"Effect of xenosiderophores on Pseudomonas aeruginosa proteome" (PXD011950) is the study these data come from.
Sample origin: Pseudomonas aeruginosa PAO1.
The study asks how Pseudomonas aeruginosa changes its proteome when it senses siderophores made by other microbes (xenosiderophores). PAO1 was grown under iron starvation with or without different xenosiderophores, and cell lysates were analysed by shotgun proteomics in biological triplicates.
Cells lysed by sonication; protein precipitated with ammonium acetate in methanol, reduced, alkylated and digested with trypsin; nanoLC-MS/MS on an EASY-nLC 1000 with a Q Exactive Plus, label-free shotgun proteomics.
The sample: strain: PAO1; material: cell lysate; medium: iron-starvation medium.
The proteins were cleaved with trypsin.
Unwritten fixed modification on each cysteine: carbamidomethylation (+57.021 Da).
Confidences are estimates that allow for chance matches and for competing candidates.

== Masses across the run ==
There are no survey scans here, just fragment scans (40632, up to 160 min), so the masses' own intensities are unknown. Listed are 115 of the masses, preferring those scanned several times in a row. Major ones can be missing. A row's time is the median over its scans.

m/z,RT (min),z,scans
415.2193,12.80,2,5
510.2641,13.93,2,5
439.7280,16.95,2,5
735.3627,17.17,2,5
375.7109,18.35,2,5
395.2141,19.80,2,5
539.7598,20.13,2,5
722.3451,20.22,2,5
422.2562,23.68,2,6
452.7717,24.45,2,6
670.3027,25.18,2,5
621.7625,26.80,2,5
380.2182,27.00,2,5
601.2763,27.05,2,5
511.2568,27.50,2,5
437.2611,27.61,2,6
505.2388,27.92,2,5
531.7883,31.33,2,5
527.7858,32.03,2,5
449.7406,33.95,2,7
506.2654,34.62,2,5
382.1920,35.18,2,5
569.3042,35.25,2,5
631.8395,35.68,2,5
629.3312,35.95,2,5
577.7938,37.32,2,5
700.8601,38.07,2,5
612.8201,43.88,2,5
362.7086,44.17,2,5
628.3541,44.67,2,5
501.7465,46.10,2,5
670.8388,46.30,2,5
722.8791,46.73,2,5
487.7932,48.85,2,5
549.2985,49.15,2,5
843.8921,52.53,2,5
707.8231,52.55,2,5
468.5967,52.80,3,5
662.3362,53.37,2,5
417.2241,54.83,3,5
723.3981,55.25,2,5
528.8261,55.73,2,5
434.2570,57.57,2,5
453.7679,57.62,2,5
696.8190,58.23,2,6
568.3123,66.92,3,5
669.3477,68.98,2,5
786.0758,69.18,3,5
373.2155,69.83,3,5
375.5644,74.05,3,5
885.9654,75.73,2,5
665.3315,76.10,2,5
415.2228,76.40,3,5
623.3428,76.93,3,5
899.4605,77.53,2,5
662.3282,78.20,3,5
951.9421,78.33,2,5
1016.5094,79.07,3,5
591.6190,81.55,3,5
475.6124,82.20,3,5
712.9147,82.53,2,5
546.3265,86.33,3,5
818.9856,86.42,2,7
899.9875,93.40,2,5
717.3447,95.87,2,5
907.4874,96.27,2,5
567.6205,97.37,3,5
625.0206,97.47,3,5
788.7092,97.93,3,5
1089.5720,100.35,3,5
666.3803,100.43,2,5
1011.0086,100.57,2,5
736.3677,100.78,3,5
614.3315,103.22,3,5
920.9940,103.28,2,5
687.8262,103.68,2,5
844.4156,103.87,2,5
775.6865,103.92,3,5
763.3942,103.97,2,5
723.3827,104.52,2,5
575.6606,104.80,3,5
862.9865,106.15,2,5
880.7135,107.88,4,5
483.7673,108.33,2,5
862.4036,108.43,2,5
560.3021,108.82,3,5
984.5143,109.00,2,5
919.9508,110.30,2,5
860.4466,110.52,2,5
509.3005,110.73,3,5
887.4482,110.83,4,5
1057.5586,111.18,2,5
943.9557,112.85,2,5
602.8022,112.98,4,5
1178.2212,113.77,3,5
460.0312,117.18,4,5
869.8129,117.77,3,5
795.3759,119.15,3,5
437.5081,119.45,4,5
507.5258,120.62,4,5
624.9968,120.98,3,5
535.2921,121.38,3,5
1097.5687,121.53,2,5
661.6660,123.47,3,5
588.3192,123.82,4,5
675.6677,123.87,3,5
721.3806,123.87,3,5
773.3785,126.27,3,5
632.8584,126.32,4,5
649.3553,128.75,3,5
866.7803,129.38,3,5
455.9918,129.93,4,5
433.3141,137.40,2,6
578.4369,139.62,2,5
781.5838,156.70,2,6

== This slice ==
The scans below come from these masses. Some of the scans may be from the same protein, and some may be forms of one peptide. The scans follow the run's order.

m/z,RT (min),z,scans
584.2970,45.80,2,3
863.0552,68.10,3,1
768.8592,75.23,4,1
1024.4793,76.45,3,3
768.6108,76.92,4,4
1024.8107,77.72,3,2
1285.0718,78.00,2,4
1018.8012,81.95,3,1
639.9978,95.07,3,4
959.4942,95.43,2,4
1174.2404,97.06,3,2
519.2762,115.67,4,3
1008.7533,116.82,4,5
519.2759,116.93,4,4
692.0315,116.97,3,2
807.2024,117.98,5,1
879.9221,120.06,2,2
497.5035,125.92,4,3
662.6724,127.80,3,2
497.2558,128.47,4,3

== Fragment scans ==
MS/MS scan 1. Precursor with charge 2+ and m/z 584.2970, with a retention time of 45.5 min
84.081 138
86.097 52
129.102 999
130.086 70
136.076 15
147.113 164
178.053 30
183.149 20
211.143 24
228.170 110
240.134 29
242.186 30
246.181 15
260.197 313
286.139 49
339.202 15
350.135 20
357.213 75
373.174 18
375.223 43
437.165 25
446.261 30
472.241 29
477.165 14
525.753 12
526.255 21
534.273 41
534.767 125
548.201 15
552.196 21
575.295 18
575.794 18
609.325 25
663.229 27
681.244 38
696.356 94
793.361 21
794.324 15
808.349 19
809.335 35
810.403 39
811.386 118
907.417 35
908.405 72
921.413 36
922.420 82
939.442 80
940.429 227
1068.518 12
Marked peaks: 84.081 imm K-NH3, 86.097 imm L/I, 129.102 y1-H2O+, 130.086 y1-NH3+, 136.076 imm Y, 147.113 y1+, 211.143 b2-NH3+, 228.170 b2+, 242.186 y2-H2O+, 260.197 y2+, 339.202 b3-H2O+, 350.135 internal YAD, 357.213 b3+, 373.174 internal KEN(+0.98), 375.223 y3+, 437.165 internal N(+0.98)SYA, 446.261 y4+, 472.241 b4+, 525.753 y9-H2O++, 526.255 y9-NH3++, 534.767 y9++, 575.295 prec-H2O++, 575.794 prec-H2O++ M+1, 609.325 y5+, 696.356 y6+, 811.386 y7+, 908.405 b8+, 922.420 y8-H2O+, 940.429 y8+, 1068.518 y9+
Proposed peptide: VKEN(+0.98)SYADIK
Match confidence: 99%

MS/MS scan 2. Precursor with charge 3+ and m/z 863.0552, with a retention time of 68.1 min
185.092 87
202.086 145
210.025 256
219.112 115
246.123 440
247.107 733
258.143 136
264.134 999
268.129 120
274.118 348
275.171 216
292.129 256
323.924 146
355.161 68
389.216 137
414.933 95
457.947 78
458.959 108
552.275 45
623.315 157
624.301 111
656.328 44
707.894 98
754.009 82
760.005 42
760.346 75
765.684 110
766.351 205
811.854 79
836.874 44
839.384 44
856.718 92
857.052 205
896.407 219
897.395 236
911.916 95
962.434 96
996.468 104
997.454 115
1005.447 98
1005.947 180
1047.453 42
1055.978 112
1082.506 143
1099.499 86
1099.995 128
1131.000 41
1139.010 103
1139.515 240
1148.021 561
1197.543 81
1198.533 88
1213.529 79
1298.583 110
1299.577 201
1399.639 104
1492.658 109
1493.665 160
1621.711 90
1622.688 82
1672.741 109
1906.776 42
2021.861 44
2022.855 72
Marked peaks: nothing assigned
Proposed peptide: unassigned

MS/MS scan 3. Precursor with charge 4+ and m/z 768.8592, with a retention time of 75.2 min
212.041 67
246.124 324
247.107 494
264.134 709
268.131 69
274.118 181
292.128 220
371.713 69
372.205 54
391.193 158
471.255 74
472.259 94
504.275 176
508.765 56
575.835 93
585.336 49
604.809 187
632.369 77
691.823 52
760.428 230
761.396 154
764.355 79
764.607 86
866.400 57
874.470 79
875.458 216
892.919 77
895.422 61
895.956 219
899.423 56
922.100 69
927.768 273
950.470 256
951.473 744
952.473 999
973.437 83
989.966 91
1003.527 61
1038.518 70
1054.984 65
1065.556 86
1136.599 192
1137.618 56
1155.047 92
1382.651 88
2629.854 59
Marked peaks: 264.134 a2+, 274.118 b2-H2O+, 292.128 b2+, 371.713 y6-H2O++, 372.205 y6-NH3++, 391.193 y3+, 504.275 y4+, 632.369 y5+, 691.823 y12++, 760.428 y6+, 764.355 prec-H2O++++, 764.607 prec-NH3++++, 866.400 b8+, 875.458 y7+, 892.919 y16++, 895.422 y25+++, 927.768 y26+++, 973.437 b19-H2O++, 989.966 y18++, 1038.518 y8+, 1382.651 y12+
Proposed peptide: QYPSTSTTVEGHTDSVGTDAYN(+0.98)QKLSER
Match confidence: 90%

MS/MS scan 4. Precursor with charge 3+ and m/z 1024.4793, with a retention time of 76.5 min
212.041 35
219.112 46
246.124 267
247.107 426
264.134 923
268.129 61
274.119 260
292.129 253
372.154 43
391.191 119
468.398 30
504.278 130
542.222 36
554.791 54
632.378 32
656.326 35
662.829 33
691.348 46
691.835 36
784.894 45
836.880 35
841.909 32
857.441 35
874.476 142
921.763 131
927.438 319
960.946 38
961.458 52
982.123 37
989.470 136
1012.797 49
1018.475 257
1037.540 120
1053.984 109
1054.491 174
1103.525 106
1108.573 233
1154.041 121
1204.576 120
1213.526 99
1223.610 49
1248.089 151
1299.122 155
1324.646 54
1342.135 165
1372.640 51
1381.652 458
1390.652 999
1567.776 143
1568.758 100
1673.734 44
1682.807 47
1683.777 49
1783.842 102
Relative to scan 3, this peptide measures about 0.99 Da lighter. Shared peaks include scan 3's b2+, y3+, y4+ and y5+. Moved by the same mass, divided by the ion's charge: that scan's y7+ to 874.476, y8+ to 1037.540, y12+ to 1381.652, y18++ to 989.470, y26+++ to 927.438.
Marked peaks: 264.134 a2+, 274.119 b2-H2O+, 292.129 b2+, 372.154 b3-NH3+, 391.191 y3+, 504.278 y4+, 554.791 y9++, 632.378 y5+, 662.829 y11++, 691.348 y12++, 836.880 b16-H2O++, 841.909 y15++, 857.441 y7-NH3+, 874.476 y7+, 927.438 y26+++, 960.946 y17++, 989.470 y18++, 1018.475 prec-H2O+++, 1037.540 y8+, 1053.984 y19++, 1054.491 y19++ M+1, 1103.525 y20++, 1108.573 y9+, 1154.041 y21++, 1204.576 y22++, 1223.610 y10+, 1248.089 y23++, 1324.646 y11+, 1342.135 y25++, 1381.652 y12+, 1390.652 y26++, 1567.776 y14+, 1673.734 b16-NH3+, 1682.807 y15+, 1783.842 y16+
Proposed peptide: QYPSTSTTVEGHTDSVGTDAYNQKLSER
Match confidence: 99%

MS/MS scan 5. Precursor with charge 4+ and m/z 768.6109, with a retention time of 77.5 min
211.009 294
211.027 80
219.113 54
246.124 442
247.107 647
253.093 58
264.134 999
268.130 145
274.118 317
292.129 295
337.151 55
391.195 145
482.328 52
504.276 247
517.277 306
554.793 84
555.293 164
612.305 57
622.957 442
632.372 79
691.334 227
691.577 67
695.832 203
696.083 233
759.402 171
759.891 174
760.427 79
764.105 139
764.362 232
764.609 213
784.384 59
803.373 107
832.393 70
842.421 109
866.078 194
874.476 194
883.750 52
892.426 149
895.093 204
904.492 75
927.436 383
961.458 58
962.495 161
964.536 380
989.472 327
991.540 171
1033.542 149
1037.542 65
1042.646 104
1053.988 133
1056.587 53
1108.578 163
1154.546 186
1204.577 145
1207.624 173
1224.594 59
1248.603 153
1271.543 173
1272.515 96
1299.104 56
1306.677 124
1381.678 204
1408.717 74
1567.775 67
The same neutral mass as scan 4, at another charge. Shared peaks include that scan's y9++, y12+, y12++, y14+, y18++, y19++, y22++ and y26+++.
Marked peaks: 264.134 a2+, 274.118 b2-H2O+, 292.129 b2+, 391.195 y3+, 504.276 y4+, 554.793 y9++, 612.305 y10++, 632.372 y5+, 691.334 y12++, 695.832 y26++++, 696.083 y26++++ M+1, 760.427 y6+, 764.105 prec-H2O++++, 764.362 prec-NH3++++, 764.609 prec-NH3++++ M+1, 784.384 y14++, 803.373 y22+++, 832.393 y23+++, 866.078 y24+++, 874.476 y7+, 892.426 y16++, 895.093 y25+++, 927.436 y26+++, 989.472 y18++, 1037.542 y8+, 1053.988 y19++, 1108.578 y9+, 1204.577 y22++, 1271.543 b12-NH3+, 1381.678 y12+, 1567.775 y14+
Proposed peptide: QYPSTSTTVEGHTDSVGTDAYNQKLSER
Match confidence: 99%

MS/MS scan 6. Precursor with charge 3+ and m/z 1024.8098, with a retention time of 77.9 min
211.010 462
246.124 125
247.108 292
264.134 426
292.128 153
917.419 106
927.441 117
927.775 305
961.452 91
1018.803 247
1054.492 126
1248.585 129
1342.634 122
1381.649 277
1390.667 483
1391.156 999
Marked peaks: 264.134 a2+, 292.128 b2+, 927.775 y26+++, 961.452 y17++, 1018.803 prec-H2O+++, 1054.492 y19++, 1248.585 y23++, 1342.634 y25++, 1391.156 y26++
Proposed peptide: QYPSTSTTVEGHTDSVGTDAYN(+0.98)QKLSER
Match confidence: 40%
Other candidates: other (prob. 60%)

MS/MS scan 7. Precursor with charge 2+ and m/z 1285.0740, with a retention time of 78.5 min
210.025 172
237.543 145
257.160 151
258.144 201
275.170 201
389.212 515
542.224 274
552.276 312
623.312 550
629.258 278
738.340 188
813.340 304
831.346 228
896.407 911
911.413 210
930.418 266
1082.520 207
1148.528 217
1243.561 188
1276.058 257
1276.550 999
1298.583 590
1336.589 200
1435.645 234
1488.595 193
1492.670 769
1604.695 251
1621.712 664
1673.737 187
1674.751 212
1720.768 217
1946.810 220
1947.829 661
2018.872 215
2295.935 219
Marked peaks: 257.160 y2-H2O+, 258.144 y2-NH3+, 275.170 y2+, 389.212 y3+, 542.224 b5-H2O+, 552.276 y4+, 623.312 y5+, 629.258 b6-H2O+, 738.340 y6+, 831.346 b8-H2O+, 896.407 y8+, 911.413 y17++, 930.418 b9-H2O+, 1082.520 y10+, 1276.058 prec-H2O++, 1276.550 prec-NH3++, 1298.583 y12+, 1435.645 y13+, 1492.670 y14+, 1604.695 y15-NH3+, 1621.712 y15+, 1673.737 b16+, 1674.751 b16+ M+1, 1720.768 y16+, 1946.810 b19+
Proposed peptide: (-17.03)-QYPSTSTTVEGHTDSVGTDAYNQK
Match confidence: 99%

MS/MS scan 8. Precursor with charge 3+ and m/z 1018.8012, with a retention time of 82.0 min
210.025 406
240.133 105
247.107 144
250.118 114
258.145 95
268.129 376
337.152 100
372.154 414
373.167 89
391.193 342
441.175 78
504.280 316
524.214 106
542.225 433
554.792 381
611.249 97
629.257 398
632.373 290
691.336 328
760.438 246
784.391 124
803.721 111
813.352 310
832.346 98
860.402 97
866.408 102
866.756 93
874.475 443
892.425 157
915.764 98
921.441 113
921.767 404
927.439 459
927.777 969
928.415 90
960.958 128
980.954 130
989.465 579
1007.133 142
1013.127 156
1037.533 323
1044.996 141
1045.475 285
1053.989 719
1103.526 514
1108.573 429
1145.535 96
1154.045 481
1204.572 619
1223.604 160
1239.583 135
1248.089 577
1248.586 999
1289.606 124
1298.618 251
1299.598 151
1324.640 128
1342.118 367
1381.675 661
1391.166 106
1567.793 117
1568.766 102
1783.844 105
Relative to scan 5, this peptide measures about 17.03 Da lighter. Shared peaks include scan 5's y12++, y14+, y14++, y16++, y18++, y19++, y22++ and y26+++.
Marked peaks: 240.133 internal VGT-H2O, 247.107 a2+, 258.145 internal VGT, 372.154 b3+, 391.193 y3+, 441.175 b4-H2O+, 504.280 y4+, 542.225 b5-H2O+, 554.792 y9++, 629.257 b6-H2O+, 632.373 y5+, 691.336 y12++, 760.438 y6+, 784.391 y14++, 832.346 b8-NH3+, 874.475 y7+, 892.425 y16++, 927.439 y26+++, 927.777 y26+++ M+1, 960.958 y17++, 980.954 y18-NH3++, 989.465 y18++, 1013.127 prec-NH3+++, 1037.533 y8+, 1044.996 y19-H2O++, 1045.475 y19-NH3++, 1053.989 y19++, 1103.526 y20++, 1108.573 y9+, 1145.535 y21-NH3++, 1154.045 y21++, 1204.572 y22++, 1223.604 y10+, 1239.583 y23-NH3++, 1248.089 y23++, 1248.586 y23++ M+1, 1289.606 y24-H2O++, 1298.618 y24++, 1324.640 y11+, 1342.118 y25++, 1381.675 y12+, 1567.793 y14+, 1783.844 y16+
Proposed peptide: (-17.03)-QYPSTSTTVEGHTDSVGTDAYNQKLSER
Match confidence: 99%

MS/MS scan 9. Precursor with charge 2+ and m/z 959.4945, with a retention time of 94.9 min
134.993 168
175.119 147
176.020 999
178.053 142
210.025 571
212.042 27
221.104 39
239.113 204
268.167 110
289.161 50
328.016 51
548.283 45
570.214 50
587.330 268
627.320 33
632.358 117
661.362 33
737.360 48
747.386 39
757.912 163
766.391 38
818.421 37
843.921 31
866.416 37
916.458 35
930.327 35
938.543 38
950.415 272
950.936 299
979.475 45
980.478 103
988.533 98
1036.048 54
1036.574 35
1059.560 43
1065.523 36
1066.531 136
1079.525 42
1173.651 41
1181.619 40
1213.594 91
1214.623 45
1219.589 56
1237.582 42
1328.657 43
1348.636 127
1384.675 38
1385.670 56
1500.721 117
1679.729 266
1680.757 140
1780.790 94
Marked peaks: 175.119 y1+, 239.113 b3-H2O+, 289.161 y3+, 627.320 b6+, 737.360 y7+, 843.921 b16++, 866.416 y8+, 938.543 b9+, 1079.525 y10+, 1181.619 b11+, 1384.675 b13-NH3+, 1385.670 b13-NH3+ M+1
Proposed peptide: ANAVRDVLVNEYGVEGGR
Match confidence: 90%

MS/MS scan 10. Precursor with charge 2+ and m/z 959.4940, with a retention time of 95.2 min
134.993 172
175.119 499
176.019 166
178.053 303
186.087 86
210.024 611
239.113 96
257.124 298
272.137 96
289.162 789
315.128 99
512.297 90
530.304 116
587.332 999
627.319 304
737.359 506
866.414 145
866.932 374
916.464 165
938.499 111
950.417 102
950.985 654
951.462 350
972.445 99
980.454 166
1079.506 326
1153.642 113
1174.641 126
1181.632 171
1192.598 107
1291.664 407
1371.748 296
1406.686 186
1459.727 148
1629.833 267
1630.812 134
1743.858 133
Same precursor as scan 9 and at about the same time. The peaks in common include scan 9's b6+, b11+, y1+, y3+, y7+, y8+ and y10+.
Marked peaks: 175.119 y1+, 186.087 b2+, 239.113 b3-H2O+, 257.124 b3+, 272.137 y3-NH3+, 289.162 y3+, 512.297 b5+, 627.319 b6+, 737.359 y7+, 866.414 y8+, 950.985 prec-NH3++, 980.454 y9+, 1079.506 y10+, 1181.632 b11+, 1192.598 y11+, 1291.664 y12+, 1406.686 y13+, 1629.833 b15+, 1743.858 b17+
Proposed peptide: ANAVRDVLVNEYGVEGGR
Match confidence: 99%

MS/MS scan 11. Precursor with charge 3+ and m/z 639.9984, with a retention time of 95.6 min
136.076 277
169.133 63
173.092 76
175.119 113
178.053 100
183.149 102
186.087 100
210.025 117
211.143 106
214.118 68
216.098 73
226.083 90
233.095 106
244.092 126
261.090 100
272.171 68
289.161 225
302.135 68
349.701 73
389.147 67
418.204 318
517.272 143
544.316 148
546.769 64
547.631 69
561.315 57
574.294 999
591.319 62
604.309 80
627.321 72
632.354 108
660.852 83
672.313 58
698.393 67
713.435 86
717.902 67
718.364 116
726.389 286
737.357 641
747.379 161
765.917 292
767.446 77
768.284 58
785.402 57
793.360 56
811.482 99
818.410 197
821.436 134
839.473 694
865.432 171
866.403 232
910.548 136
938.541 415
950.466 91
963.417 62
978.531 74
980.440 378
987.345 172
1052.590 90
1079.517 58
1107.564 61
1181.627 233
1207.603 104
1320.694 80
Same neutral mass as scan 10, in a different charge state and at about the same time. Recurring here: that scan's b6+, b11+, y1+, y3+, y7+, y8+, y9+ and y10+.
Marked peaks: 136.076 imm Y, 175.119 y1+, 186.087 b2+, 214.118 internal VN, 216.098 internal NE-CO, 226.083 internal NE-H2O, 244.092 internal NE, 289.161 y3+, 418.204 y4+, 517.272 y5+, 574.294 y6+, 591.319 b11++, 627.321 b6+, 698.393 a7+, 726.389 b7+, 737.357 y7+, 811.482 a8+, 839.473 b8+, 866.403 y8+, 910.548 a9+, 938.541 b9+, 963.417 y9-NH3+, 980.440 y9+, 1052.590 b10+, 1079.517 y10+, 1181.627 b11+
Proposed peptide: ANAVRDVLVNEYGVEGGR
Match confidence: 99%

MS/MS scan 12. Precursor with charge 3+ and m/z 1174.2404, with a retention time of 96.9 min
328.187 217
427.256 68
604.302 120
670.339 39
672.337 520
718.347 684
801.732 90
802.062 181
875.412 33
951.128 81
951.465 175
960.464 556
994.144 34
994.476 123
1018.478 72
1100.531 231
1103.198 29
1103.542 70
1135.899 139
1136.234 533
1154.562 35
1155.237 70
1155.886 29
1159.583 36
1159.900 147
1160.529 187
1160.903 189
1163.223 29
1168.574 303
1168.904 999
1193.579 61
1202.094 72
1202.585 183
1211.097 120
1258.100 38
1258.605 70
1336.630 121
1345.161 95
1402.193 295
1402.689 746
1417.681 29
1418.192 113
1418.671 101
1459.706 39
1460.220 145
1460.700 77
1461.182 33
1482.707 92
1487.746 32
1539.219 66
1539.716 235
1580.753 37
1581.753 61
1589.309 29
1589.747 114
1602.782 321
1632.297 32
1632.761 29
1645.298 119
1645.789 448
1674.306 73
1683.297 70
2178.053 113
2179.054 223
Marked peaks: 328.187 b3+, 427.256 b4+, 604.302 y6+, 670.339 b6+, 672.337 y13++, 718.347 y7+, 875.412 y17++, 951.465 y19-H2O++, 960.464 y19++, 1100.531 y11+, 1135.899 y33+++, 1136.234 y33+++ M+1, 1168.574 prec-NH3+++, 1168.904 prec-NH3+++ M+1, 1193.579 y24-NH3++, 1202.094 y24++, 1202.585 b23-NH3++, 1211.097 b23++, 1258.100 y25-NH3++, 1258.605 y25-NH3++ M+1, 1402.193 b27++, 1402.689 b27++ M+1, 1417.681 y28-NH3++, 1487.746 b14+, 1539.219 y30-NH3++, 1539.716 y30-NH3++ M+1, 1580.753 b31++, 1645.298 b32++, 1645.789 b32++ M+1, 2178.053 b21+, 2179.054 b21+ M+1
Proposed peptide: DVLVNEYGVEGGRVNAVGYGESRPVADNATAEGR
Match confidence: 90%

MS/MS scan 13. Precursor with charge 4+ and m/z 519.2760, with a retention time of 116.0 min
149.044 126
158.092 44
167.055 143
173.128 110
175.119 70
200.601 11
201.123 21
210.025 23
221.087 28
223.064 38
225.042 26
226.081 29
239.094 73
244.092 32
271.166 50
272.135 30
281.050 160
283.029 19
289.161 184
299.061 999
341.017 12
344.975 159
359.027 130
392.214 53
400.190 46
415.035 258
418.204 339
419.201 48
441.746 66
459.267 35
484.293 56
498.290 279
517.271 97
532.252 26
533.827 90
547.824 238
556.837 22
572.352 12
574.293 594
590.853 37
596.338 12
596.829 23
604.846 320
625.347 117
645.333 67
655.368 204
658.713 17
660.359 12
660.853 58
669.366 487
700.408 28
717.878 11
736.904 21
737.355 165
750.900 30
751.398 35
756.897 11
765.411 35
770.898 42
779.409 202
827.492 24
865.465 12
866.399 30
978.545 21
Relative to scan 9, this peptide measures about 156.10 Da heavier. Shared peaks include that scan's y1+, y3+, y7+ and y8+.
Marked peaks: 158.092 y1-NH3+, 175.119 y1+, 200.601 y4-H2O++, 226.081 internal NE-H2O, 244.092 internal NE, 272.135 y3-NH3+, 289.161 y3+, 392.214 b7++, 400.190 y4-H2O+, 418.204 y4+, 441.746 b8++, 498.290 b9++, 517.271 y5+, 547.824 b10++, 574.293 y6+, 596.338 b11-NH3++, 604.846 b11++, 660.359 b12-H2O++, 660.853 b12-NH3++, 669.366 b12++, 737.355 y7+, 750.900 b13++, 751.398 b13++ M+1, 765.411 b7-H2O+, 770.898 b14-NH3++, 779.409 b14++, 865.465 b8-NH3+, 866.399 y8+, 978.545 b9-NH3+
Proposed peptide: RANAVRDVLVNEYGVEGGR
Match confidence: 99%

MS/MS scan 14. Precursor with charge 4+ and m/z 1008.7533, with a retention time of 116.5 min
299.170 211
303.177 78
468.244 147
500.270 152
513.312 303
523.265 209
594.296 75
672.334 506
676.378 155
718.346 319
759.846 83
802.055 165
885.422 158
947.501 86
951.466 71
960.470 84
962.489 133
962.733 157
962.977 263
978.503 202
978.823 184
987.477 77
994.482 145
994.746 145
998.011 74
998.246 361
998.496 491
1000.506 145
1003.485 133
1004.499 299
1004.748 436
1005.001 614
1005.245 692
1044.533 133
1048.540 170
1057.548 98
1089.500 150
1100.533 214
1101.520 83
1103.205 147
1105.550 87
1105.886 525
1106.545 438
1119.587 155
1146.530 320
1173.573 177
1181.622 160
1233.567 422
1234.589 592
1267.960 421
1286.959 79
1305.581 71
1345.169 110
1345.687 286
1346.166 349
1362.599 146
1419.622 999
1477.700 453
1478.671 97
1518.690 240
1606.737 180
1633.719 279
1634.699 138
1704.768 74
Relative to scan 12, the neutral mass is about 511.28 Da heavier. The peaks in common include that scan's y7+, y11+, y13++ and y19++. Moved by the same mass: that scan's b6+ to 1181.622 (b11+ here).
Marked peaks: 672.334 y13++, 718.346 y7+, 951.466 y19-H2O++, 960.470 y19++, 1003.485 y10+, 1004.499 prec-NH3++++, 1004.748 prec-NH3++++ M+1, 1005.001 prec-NH3++++ M+2, 1005.245 prec-NH3++++ M+3, 1048.540 b20-NH3++, 1100.533 y11+, 1105.550 b32+++, 1173.573 y23++, 1181.622 b11+, 1345.169 b26++
Proposed peptide: ANAVRDVLVNEYGVEGGRVNAVGYGESRPVADNATAEGR
Match confidence: 60%
Other candidates: other (prob. 40%)

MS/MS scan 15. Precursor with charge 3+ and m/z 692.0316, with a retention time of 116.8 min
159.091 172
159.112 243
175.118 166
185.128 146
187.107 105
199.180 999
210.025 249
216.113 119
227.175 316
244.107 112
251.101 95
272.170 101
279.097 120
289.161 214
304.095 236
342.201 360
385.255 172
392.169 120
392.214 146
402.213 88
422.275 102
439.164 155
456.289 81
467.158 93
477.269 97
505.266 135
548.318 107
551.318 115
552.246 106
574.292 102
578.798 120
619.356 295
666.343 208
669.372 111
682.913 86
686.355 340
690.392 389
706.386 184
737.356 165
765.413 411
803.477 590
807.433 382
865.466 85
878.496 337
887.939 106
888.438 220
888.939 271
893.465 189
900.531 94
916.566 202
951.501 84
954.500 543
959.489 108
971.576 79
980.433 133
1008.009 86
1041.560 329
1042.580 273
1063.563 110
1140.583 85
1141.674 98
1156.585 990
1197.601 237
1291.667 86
Same neutral mass as scan 13, in a different charge state. Recurring here: scan 13's b7++, b12++, y1+, y3+, y6+ and y7+.
Marked peaks: 175.118 y1+, 289.161 y3+, 392.214 b7++, 574.292 y6+, 669.372 b12++, 686.355 prec-NH3+++, 737.356 y7+, 765.413 b7-H2O+, 865.466 b8-NH3+, 893.465 b16++, 959.489 y18++, 980.433 y9+, 1291.667 y12+
Proposed peptide: RANAVRDVLVNEYGVEGGR
Match confidence: 90%

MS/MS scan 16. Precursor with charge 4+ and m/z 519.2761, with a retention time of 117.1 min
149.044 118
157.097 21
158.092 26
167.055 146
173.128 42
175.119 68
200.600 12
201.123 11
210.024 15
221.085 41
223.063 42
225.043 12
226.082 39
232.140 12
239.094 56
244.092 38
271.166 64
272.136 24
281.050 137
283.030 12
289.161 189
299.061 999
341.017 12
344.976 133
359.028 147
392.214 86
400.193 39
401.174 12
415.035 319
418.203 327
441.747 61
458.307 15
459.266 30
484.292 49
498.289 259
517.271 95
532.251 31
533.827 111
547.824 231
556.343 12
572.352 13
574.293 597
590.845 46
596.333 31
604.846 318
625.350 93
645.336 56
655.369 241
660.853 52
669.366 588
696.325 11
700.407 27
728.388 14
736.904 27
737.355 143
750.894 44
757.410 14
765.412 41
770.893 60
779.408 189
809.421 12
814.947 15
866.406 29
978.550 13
The same precursor as scan 13. Recurring here: scan 13's b14++, y1+, y3+, y4+, y5+, y6+, y7+ and y8+.
Marked peaks: 157.097 internal GV, 158.092 y1-NH3+, 175.119 y1+, 200.600 y4-H2O++, 226.082 internal NE-H2O, 232.140 y2+, 244.092 internal NE, 272.136 y3-NH3+, 289.161 y3+, 392.214 b7++, 400.193 y4-H2O+, 401.174 y4-NH3+, 418.203 y4+, 441.747 b8++, 498.289 b9++, 517.271 y5+, 547.824 b10++, 574.293 y6+, 596.333 b11-NH3++, 604.846 b11++, 660.853 b12-NH3++, 669.366 b12++, 737.355 y7+, 750.894 b13++, 765.412 b7-H2O+, 770.893 b14-NH3++, 779.408 b14++, 866.406 y8+, 978.550 b9-NH3+
Proposed peptide: RANAVRDVLVNEYGVEGGR
Match confidence: 99%

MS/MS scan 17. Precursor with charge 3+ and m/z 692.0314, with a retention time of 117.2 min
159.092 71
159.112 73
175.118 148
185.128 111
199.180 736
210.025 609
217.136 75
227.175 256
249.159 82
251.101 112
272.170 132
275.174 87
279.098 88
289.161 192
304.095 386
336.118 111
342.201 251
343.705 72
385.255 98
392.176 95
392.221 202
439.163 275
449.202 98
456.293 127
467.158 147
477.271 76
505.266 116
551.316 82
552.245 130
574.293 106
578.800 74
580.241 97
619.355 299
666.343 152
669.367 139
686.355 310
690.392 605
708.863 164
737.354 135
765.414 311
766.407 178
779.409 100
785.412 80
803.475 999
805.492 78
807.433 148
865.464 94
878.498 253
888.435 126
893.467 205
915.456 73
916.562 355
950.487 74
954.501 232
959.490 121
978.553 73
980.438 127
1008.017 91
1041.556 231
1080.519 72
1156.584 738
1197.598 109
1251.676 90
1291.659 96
Same precursor as scan 15 and at about the same time. Shared peaks include that scan's b16++, y1+, y3+, y6+, y7+, y9+, y12+ and y18++.
Marked peaks: 175.118 y1+, 289.161 y3+, 449.202 internal EYGV, 574.293 y6+, 669.367 b12++, 686.355 prec-NH3+++, 737.354 y7+, 765.414 b7-H2O+, 779.409 b14++, 865.464 b8-NH3+, 893.467 b16++, 915.456 y17-NH3++, 950.487 b18++, 959.490 y18++, 978.553 b9-NH3+, 980.438 y9+, 1291.659 y12+
Proposed peptide: RANAVRDVLVNEYGVEGGR
Match confidence: 90%

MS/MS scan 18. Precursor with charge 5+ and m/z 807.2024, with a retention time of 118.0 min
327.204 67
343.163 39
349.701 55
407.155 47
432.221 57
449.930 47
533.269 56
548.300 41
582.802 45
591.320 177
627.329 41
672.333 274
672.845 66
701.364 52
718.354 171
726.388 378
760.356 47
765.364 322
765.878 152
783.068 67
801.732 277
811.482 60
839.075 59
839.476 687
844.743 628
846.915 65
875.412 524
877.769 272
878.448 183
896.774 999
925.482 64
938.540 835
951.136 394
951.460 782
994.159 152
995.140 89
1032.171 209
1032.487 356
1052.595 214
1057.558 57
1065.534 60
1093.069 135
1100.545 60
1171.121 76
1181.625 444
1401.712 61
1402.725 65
Relative to scan 12, the neutral mass is about 511.28 Da heavier. Recurring here: scan 12's y7+, y11+, y13++ and y17++. Shifted by that mass: scan 12's b3+ to 839.476 (b8+ here), b4+ to 938.540 (b9+ here), b6+ to 1181.625 (b11+ here).
Marked peaks: 327.204 internal LVN, 343.163 internal VNE, 407.155 internal NEY, 432.221 y4+, 533.269 y5+, 582.802 b11-NH3++, 591.320 b11++, 627.329 b6+, 672.333 y13++, 672.845 b12++, 701.364 b13++, 718.354 y7+, 726.388 b7+, 765.364 y15++, 801.732 y24+++, 811.482 a8+, 839.476 b8+, 844.743 y25+++, 846.915 y16++, 875.412 y17++, 877.769 y26+++, 896.774 y27+++, 938.540 b9+, 951.136 y28+++, 951.460 y19-H2O++, 994.159 y29+++, 1032.171 y30+++, 1052.595 b10+, 1100.545 y11+, 1181.625 b11+, 1401.712 b13+, 1402.725 b13+ M+1
Proposed peptide: ANAVRDVLVNEYGVEGGRVNAVGYGESRPVADNATAEGR
Match confidence: 90%

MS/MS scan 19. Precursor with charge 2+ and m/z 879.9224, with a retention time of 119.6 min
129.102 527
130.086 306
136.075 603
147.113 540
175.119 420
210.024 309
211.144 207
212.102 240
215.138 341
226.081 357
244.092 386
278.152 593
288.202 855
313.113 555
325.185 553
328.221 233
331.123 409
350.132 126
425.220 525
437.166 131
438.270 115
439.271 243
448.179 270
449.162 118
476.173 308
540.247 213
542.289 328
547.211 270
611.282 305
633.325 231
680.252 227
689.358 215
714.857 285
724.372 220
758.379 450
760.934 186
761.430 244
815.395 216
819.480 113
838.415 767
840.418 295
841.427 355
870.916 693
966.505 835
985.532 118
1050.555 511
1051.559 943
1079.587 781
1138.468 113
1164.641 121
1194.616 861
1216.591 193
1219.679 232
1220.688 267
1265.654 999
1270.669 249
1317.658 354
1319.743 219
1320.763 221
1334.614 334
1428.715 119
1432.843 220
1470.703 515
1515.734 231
Marked peaks: 129.102 y1-H2O+, 130.086 y1-NH3+, 136.075 imm Y, 147.113 y1+, 226.081 b2-H2O+, 244.092 b2+, 278.152 y2+, 313.113 b3-H2O+, 331.123 b3+, 350.132 internal YAD, 425.220 y3+, 437.166 internal SYAD, 476.173 b4-H2O+, 540.247 y4+, 547.211 b5-H2O+, 611.282 y5+, 633.325 y11++, 680.252 b6+, 714.857 y12++, 724.372 y6+, 758.379 y13++, 815.395 y14++, 838.415 y7+, 870.916 prec-H2O++, 966.505 y8+, 1079.587 y9+, 1194.616 y10+, 1265.654 y11+, 1334.614 b12+, 1428.715 y12+, 1515.734 y13+
Proposed peptide: ENSYADIKNLADFMK
Match confidence: 99%

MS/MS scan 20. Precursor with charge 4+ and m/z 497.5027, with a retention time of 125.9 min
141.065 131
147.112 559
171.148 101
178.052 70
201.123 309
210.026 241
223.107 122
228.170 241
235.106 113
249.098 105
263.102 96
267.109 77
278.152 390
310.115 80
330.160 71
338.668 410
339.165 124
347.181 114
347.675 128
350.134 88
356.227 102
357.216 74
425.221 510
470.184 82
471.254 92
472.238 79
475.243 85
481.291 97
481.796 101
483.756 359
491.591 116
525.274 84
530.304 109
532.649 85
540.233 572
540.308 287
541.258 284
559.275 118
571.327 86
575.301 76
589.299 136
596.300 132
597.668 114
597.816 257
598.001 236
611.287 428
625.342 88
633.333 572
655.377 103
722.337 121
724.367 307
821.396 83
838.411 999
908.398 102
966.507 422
Compared with scan 1, this peptide measures about 819.40 Da heavier. Recurring here: scan 1's b2+, b3+, b4+, b8+ and y1+.
Marked peaks: 147.112 y1+, 228.170 b2+, 235.106 internal YA, 263.102 internal DF, 278.152 y2+, 350.134 internal YAD, 356.227 internal IKN, 357.216 b3+, 425.221 y3+, 471.254 internal DIKN, 472.238 b4+, 475.243 y8-NH3++, 483.756 y8++, 540.308 y9++, 541.258 b5-H2O+, 559.275 b5+, 575.301 b10++, 589.299 y10-NH3++, 597.816 y10++, 611.287 y5+, 633.333 y11++, 722.337 b6+, 724.367 y6+, 821.396 y7-NH3+, 838.411 y7+, 908.398 b8+, 966.507 y8+
Proposed peptide: VKEN(+0.98)SYADIKNLADFMK
Match confidence: 95%

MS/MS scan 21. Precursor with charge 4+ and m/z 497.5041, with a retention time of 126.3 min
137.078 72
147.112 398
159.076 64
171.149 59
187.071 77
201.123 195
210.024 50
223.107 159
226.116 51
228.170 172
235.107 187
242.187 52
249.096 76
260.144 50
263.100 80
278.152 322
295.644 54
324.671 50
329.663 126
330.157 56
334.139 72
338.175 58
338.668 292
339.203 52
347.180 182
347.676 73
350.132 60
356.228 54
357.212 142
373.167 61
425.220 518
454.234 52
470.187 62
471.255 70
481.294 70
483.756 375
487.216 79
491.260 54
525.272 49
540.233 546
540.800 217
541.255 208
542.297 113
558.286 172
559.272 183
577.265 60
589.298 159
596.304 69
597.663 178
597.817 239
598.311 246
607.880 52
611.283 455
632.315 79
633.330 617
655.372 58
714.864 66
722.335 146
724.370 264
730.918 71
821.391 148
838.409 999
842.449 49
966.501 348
The same precursor as scan 20 and at about the same time. Shared peaks include scan 20's y3+, y5+, y6+, y7+, y8+, y8++, y10++ and y11++.
Marked peaks: 147.112 y1+, 159.076 internal AD-CO, 187.071 internal AD, 228.170 b2+, 235.107 internal YA, 242.187 internal IK, 260.144 y2-H2O+, 263.100 internal DF, 278.152 y2+, 334.139 internal ADF, 339.203 b3-H2O+, 350.132 internal YAD, 356.228 internal IKN, 357.212 b3+, 425.220 y3+, 454.234 b4-H2O+, 471.255 internal DIKN, 483.756 y8++, 541.255 b5-H2O+, 559.272 b5+, 589.298 y10-NH3++, 597.817 y10++, 611.283 y5+, 632.315 b11++, 633.330 y11++, 714.864 y12++, 722.335 b6+, 724.370 y6+, 821.391 y7-NH3+, 838.409 y7+, 966.501 y8+
Proposed peptide: VKEN(+0.98)SYADIKNLADFMK
Match confidence: 65%
Other candidates: VKENSYADIKNLADFMK at M+1 (prob. 10%); other (prob. 25%)

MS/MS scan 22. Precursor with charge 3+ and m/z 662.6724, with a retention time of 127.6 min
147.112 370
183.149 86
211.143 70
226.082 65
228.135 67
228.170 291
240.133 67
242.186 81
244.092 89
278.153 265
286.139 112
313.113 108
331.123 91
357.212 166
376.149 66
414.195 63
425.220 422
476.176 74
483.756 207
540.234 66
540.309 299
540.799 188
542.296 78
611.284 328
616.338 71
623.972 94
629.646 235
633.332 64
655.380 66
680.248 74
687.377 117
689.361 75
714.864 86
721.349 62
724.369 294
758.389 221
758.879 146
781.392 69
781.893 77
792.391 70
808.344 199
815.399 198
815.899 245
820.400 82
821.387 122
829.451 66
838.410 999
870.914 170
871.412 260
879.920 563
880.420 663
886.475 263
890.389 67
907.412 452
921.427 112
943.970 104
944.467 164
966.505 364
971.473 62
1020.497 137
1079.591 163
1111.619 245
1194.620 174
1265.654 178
Against scan 20, this peptide measures about 0.99 Da lighter. Shared peaks include scan 20's y2+, y3+, y5+, y6+, y7+, y8+, y8++ and y11++. Moved by the same mass: scan 20's b6+ to 721.349, b8+ to 907.412.
Marked peaks: 147.112 y1+, 211.143 b2-NH3+, 226.082 internal EN-H2O, 228.135 internal NL, 228.170 b2+, 242.186 internal IK, 244.092 internal EN, 278.153 y2+, 313.113 internal ENS-H2O, 331.123 internal ENS, 357.212 b3+, 414.195 internal NLAD, 425.220 y3+, 483.756 y8++, 611.284 y5+, 629.646 y16+++, 633.332 y11++, 714.864 y12++, 721.349 b6+, 724.369 y6+, 781.392 b14++, 781.893 b14++ M+1, 792.391 b7+, 815.399 y14++, 815.899 y14++ M+1, 820.400 y7-H2O+, 821.387 y7-NH3+, 838.410 y7+, 870.914 y15-H2O++, 871.412 y15-NH3++, 879.920 y15++, 880.420 y15++ M+1, 890.389 b8-NH3+, 907.412 b8+, 943.970 y16++, 944.467 y16++ M+1, 966.505 y8+, 1020.497 b9+, 1079.591 y9+, 1194.620 y10+, 1265.654 y11+
Proposed peptide: VKENSYADIKNLADFMK
Match confidence: 99%

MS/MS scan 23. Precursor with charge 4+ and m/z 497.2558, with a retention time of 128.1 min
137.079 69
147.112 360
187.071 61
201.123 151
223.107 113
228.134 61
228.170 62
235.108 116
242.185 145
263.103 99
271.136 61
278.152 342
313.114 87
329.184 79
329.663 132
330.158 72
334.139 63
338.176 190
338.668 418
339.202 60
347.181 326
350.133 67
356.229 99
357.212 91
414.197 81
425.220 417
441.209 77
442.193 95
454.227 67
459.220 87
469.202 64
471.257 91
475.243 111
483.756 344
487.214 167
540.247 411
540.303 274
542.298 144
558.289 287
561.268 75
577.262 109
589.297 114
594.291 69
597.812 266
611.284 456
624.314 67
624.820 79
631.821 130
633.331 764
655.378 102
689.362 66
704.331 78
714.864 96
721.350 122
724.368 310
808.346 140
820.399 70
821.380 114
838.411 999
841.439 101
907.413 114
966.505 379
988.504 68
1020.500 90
The same neutral mass as scan 22, at another charge. The peaks in common include that scan's y3+, y5+, y6+, y7+, y8+, y8++, y11++ and y12++.
Marked peaks: 147.112 y1+, 187.071 internal AD, 228.134 internal NL, 228.170 b2+, 235.108 internal YA, 242.185 internal IK, 263.103 internal DF, 271.136 b5-NH3++, 278.152 y2+, 334.139 internal ADF, 339.202 b3-H2O+, 350.133 internal YAD, 356.229 internal IKN, 357.212 b3+, 414.197 internal NLAD, 425.220 y3+, 454.227 b4-NH3+, 459.220 internal KENS, 471.257 b4+, 475.243 y8-NH3++, 483.756 y8++, 540.247 y4+, 540.303 y9++, 558.289 b5+, 589.297 y10-NH3++, 597.812 y10++, 611.284 y5+, 624.820 y11-NH3++, 631.821 b11++, 633.331 y11++, 714.864 y12++, 721.350 b6+, 724.368 y6+, 820.399 y7-H2O+, 821.380 y7-NH3+, 838.411 y7+, 907.413 b8+, 966.505 y8+, 1020.500 b9+
Proposed peptide: VKENSYADIKNLADFMK
Match confidence: 99%

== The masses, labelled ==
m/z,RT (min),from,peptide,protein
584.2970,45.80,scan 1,VKEN(+0.98)SYADIK,oprF
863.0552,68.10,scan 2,unknown,-
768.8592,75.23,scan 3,QYPSTSTTVEGHTDSVGTDAYN(+0.98)QKLSER,oprF
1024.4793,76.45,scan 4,QYPSTSTTVEGHTDSVGTDAYNQKLSER,oprF
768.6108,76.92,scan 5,QYPSTSTTVEGHTDSVGTDAYNQKLSER,oprF
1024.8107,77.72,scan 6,QYPSTSTTVEGHTDSVGTDAYN(+0.98)QKLSER (only a guess),"oprF, if the peptide is right"
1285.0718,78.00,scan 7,(-17.03)-QYPSTSTTVEGHTDSVGTDAYNQK,oprF
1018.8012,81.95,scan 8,(-17.03)-QYPSTSTTVEGHTDSVGTDAYNQKLSER,oprF
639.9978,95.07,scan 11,ANAVRDVLVNEYGVEGGR,oprF
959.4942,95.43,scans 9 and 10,ANAVRDVLVNEYGVEGGR,oprF
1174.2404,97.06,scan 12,DVLVNEYGVEGGRVNAVGYGESRPVADNATAEGR,oprF
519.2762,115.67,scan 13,RANAVRDVLVNEYGVEGGR,oprF
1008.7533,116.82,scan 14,ANAVRDVLVNEYGVEGGRVNAVGYGESRPVADNATAEGR (uncertain),"oprF, if the peptide is right"
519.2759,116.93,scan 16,RANAVRDVLVNEYGVEGGR,oprF
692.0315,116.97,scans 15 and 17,RANAVRDVLVNEYGVEGGR,oprF
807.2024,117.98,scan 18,ANAVRDVLVNEYGVEGGRVNAVGYGESRPVADNATAEGR,oprF
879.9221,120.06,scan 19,ENSYADIKNLADFMK,oprF
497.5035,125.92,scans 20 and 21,VKEN(+0.98)SYADIKNLADFMK,oprF
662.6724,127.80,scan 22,VKENSYADIKNLADFMK,oprF
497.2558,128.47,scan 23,VKENSYADIKNLADFMK,oprF

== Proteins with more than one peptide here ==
- Scans 1, 3, 4, 5, 7, 8, 9, 10, 11, 12, 13, 15, 16, 17, 18, 19, 20, 22 and 23: 9 peptides of Outer membrane porin F (oprF, P13794). These scans cover residues 251-335 of its 350 residues. Scans 6, 14 and 21 may belong here too.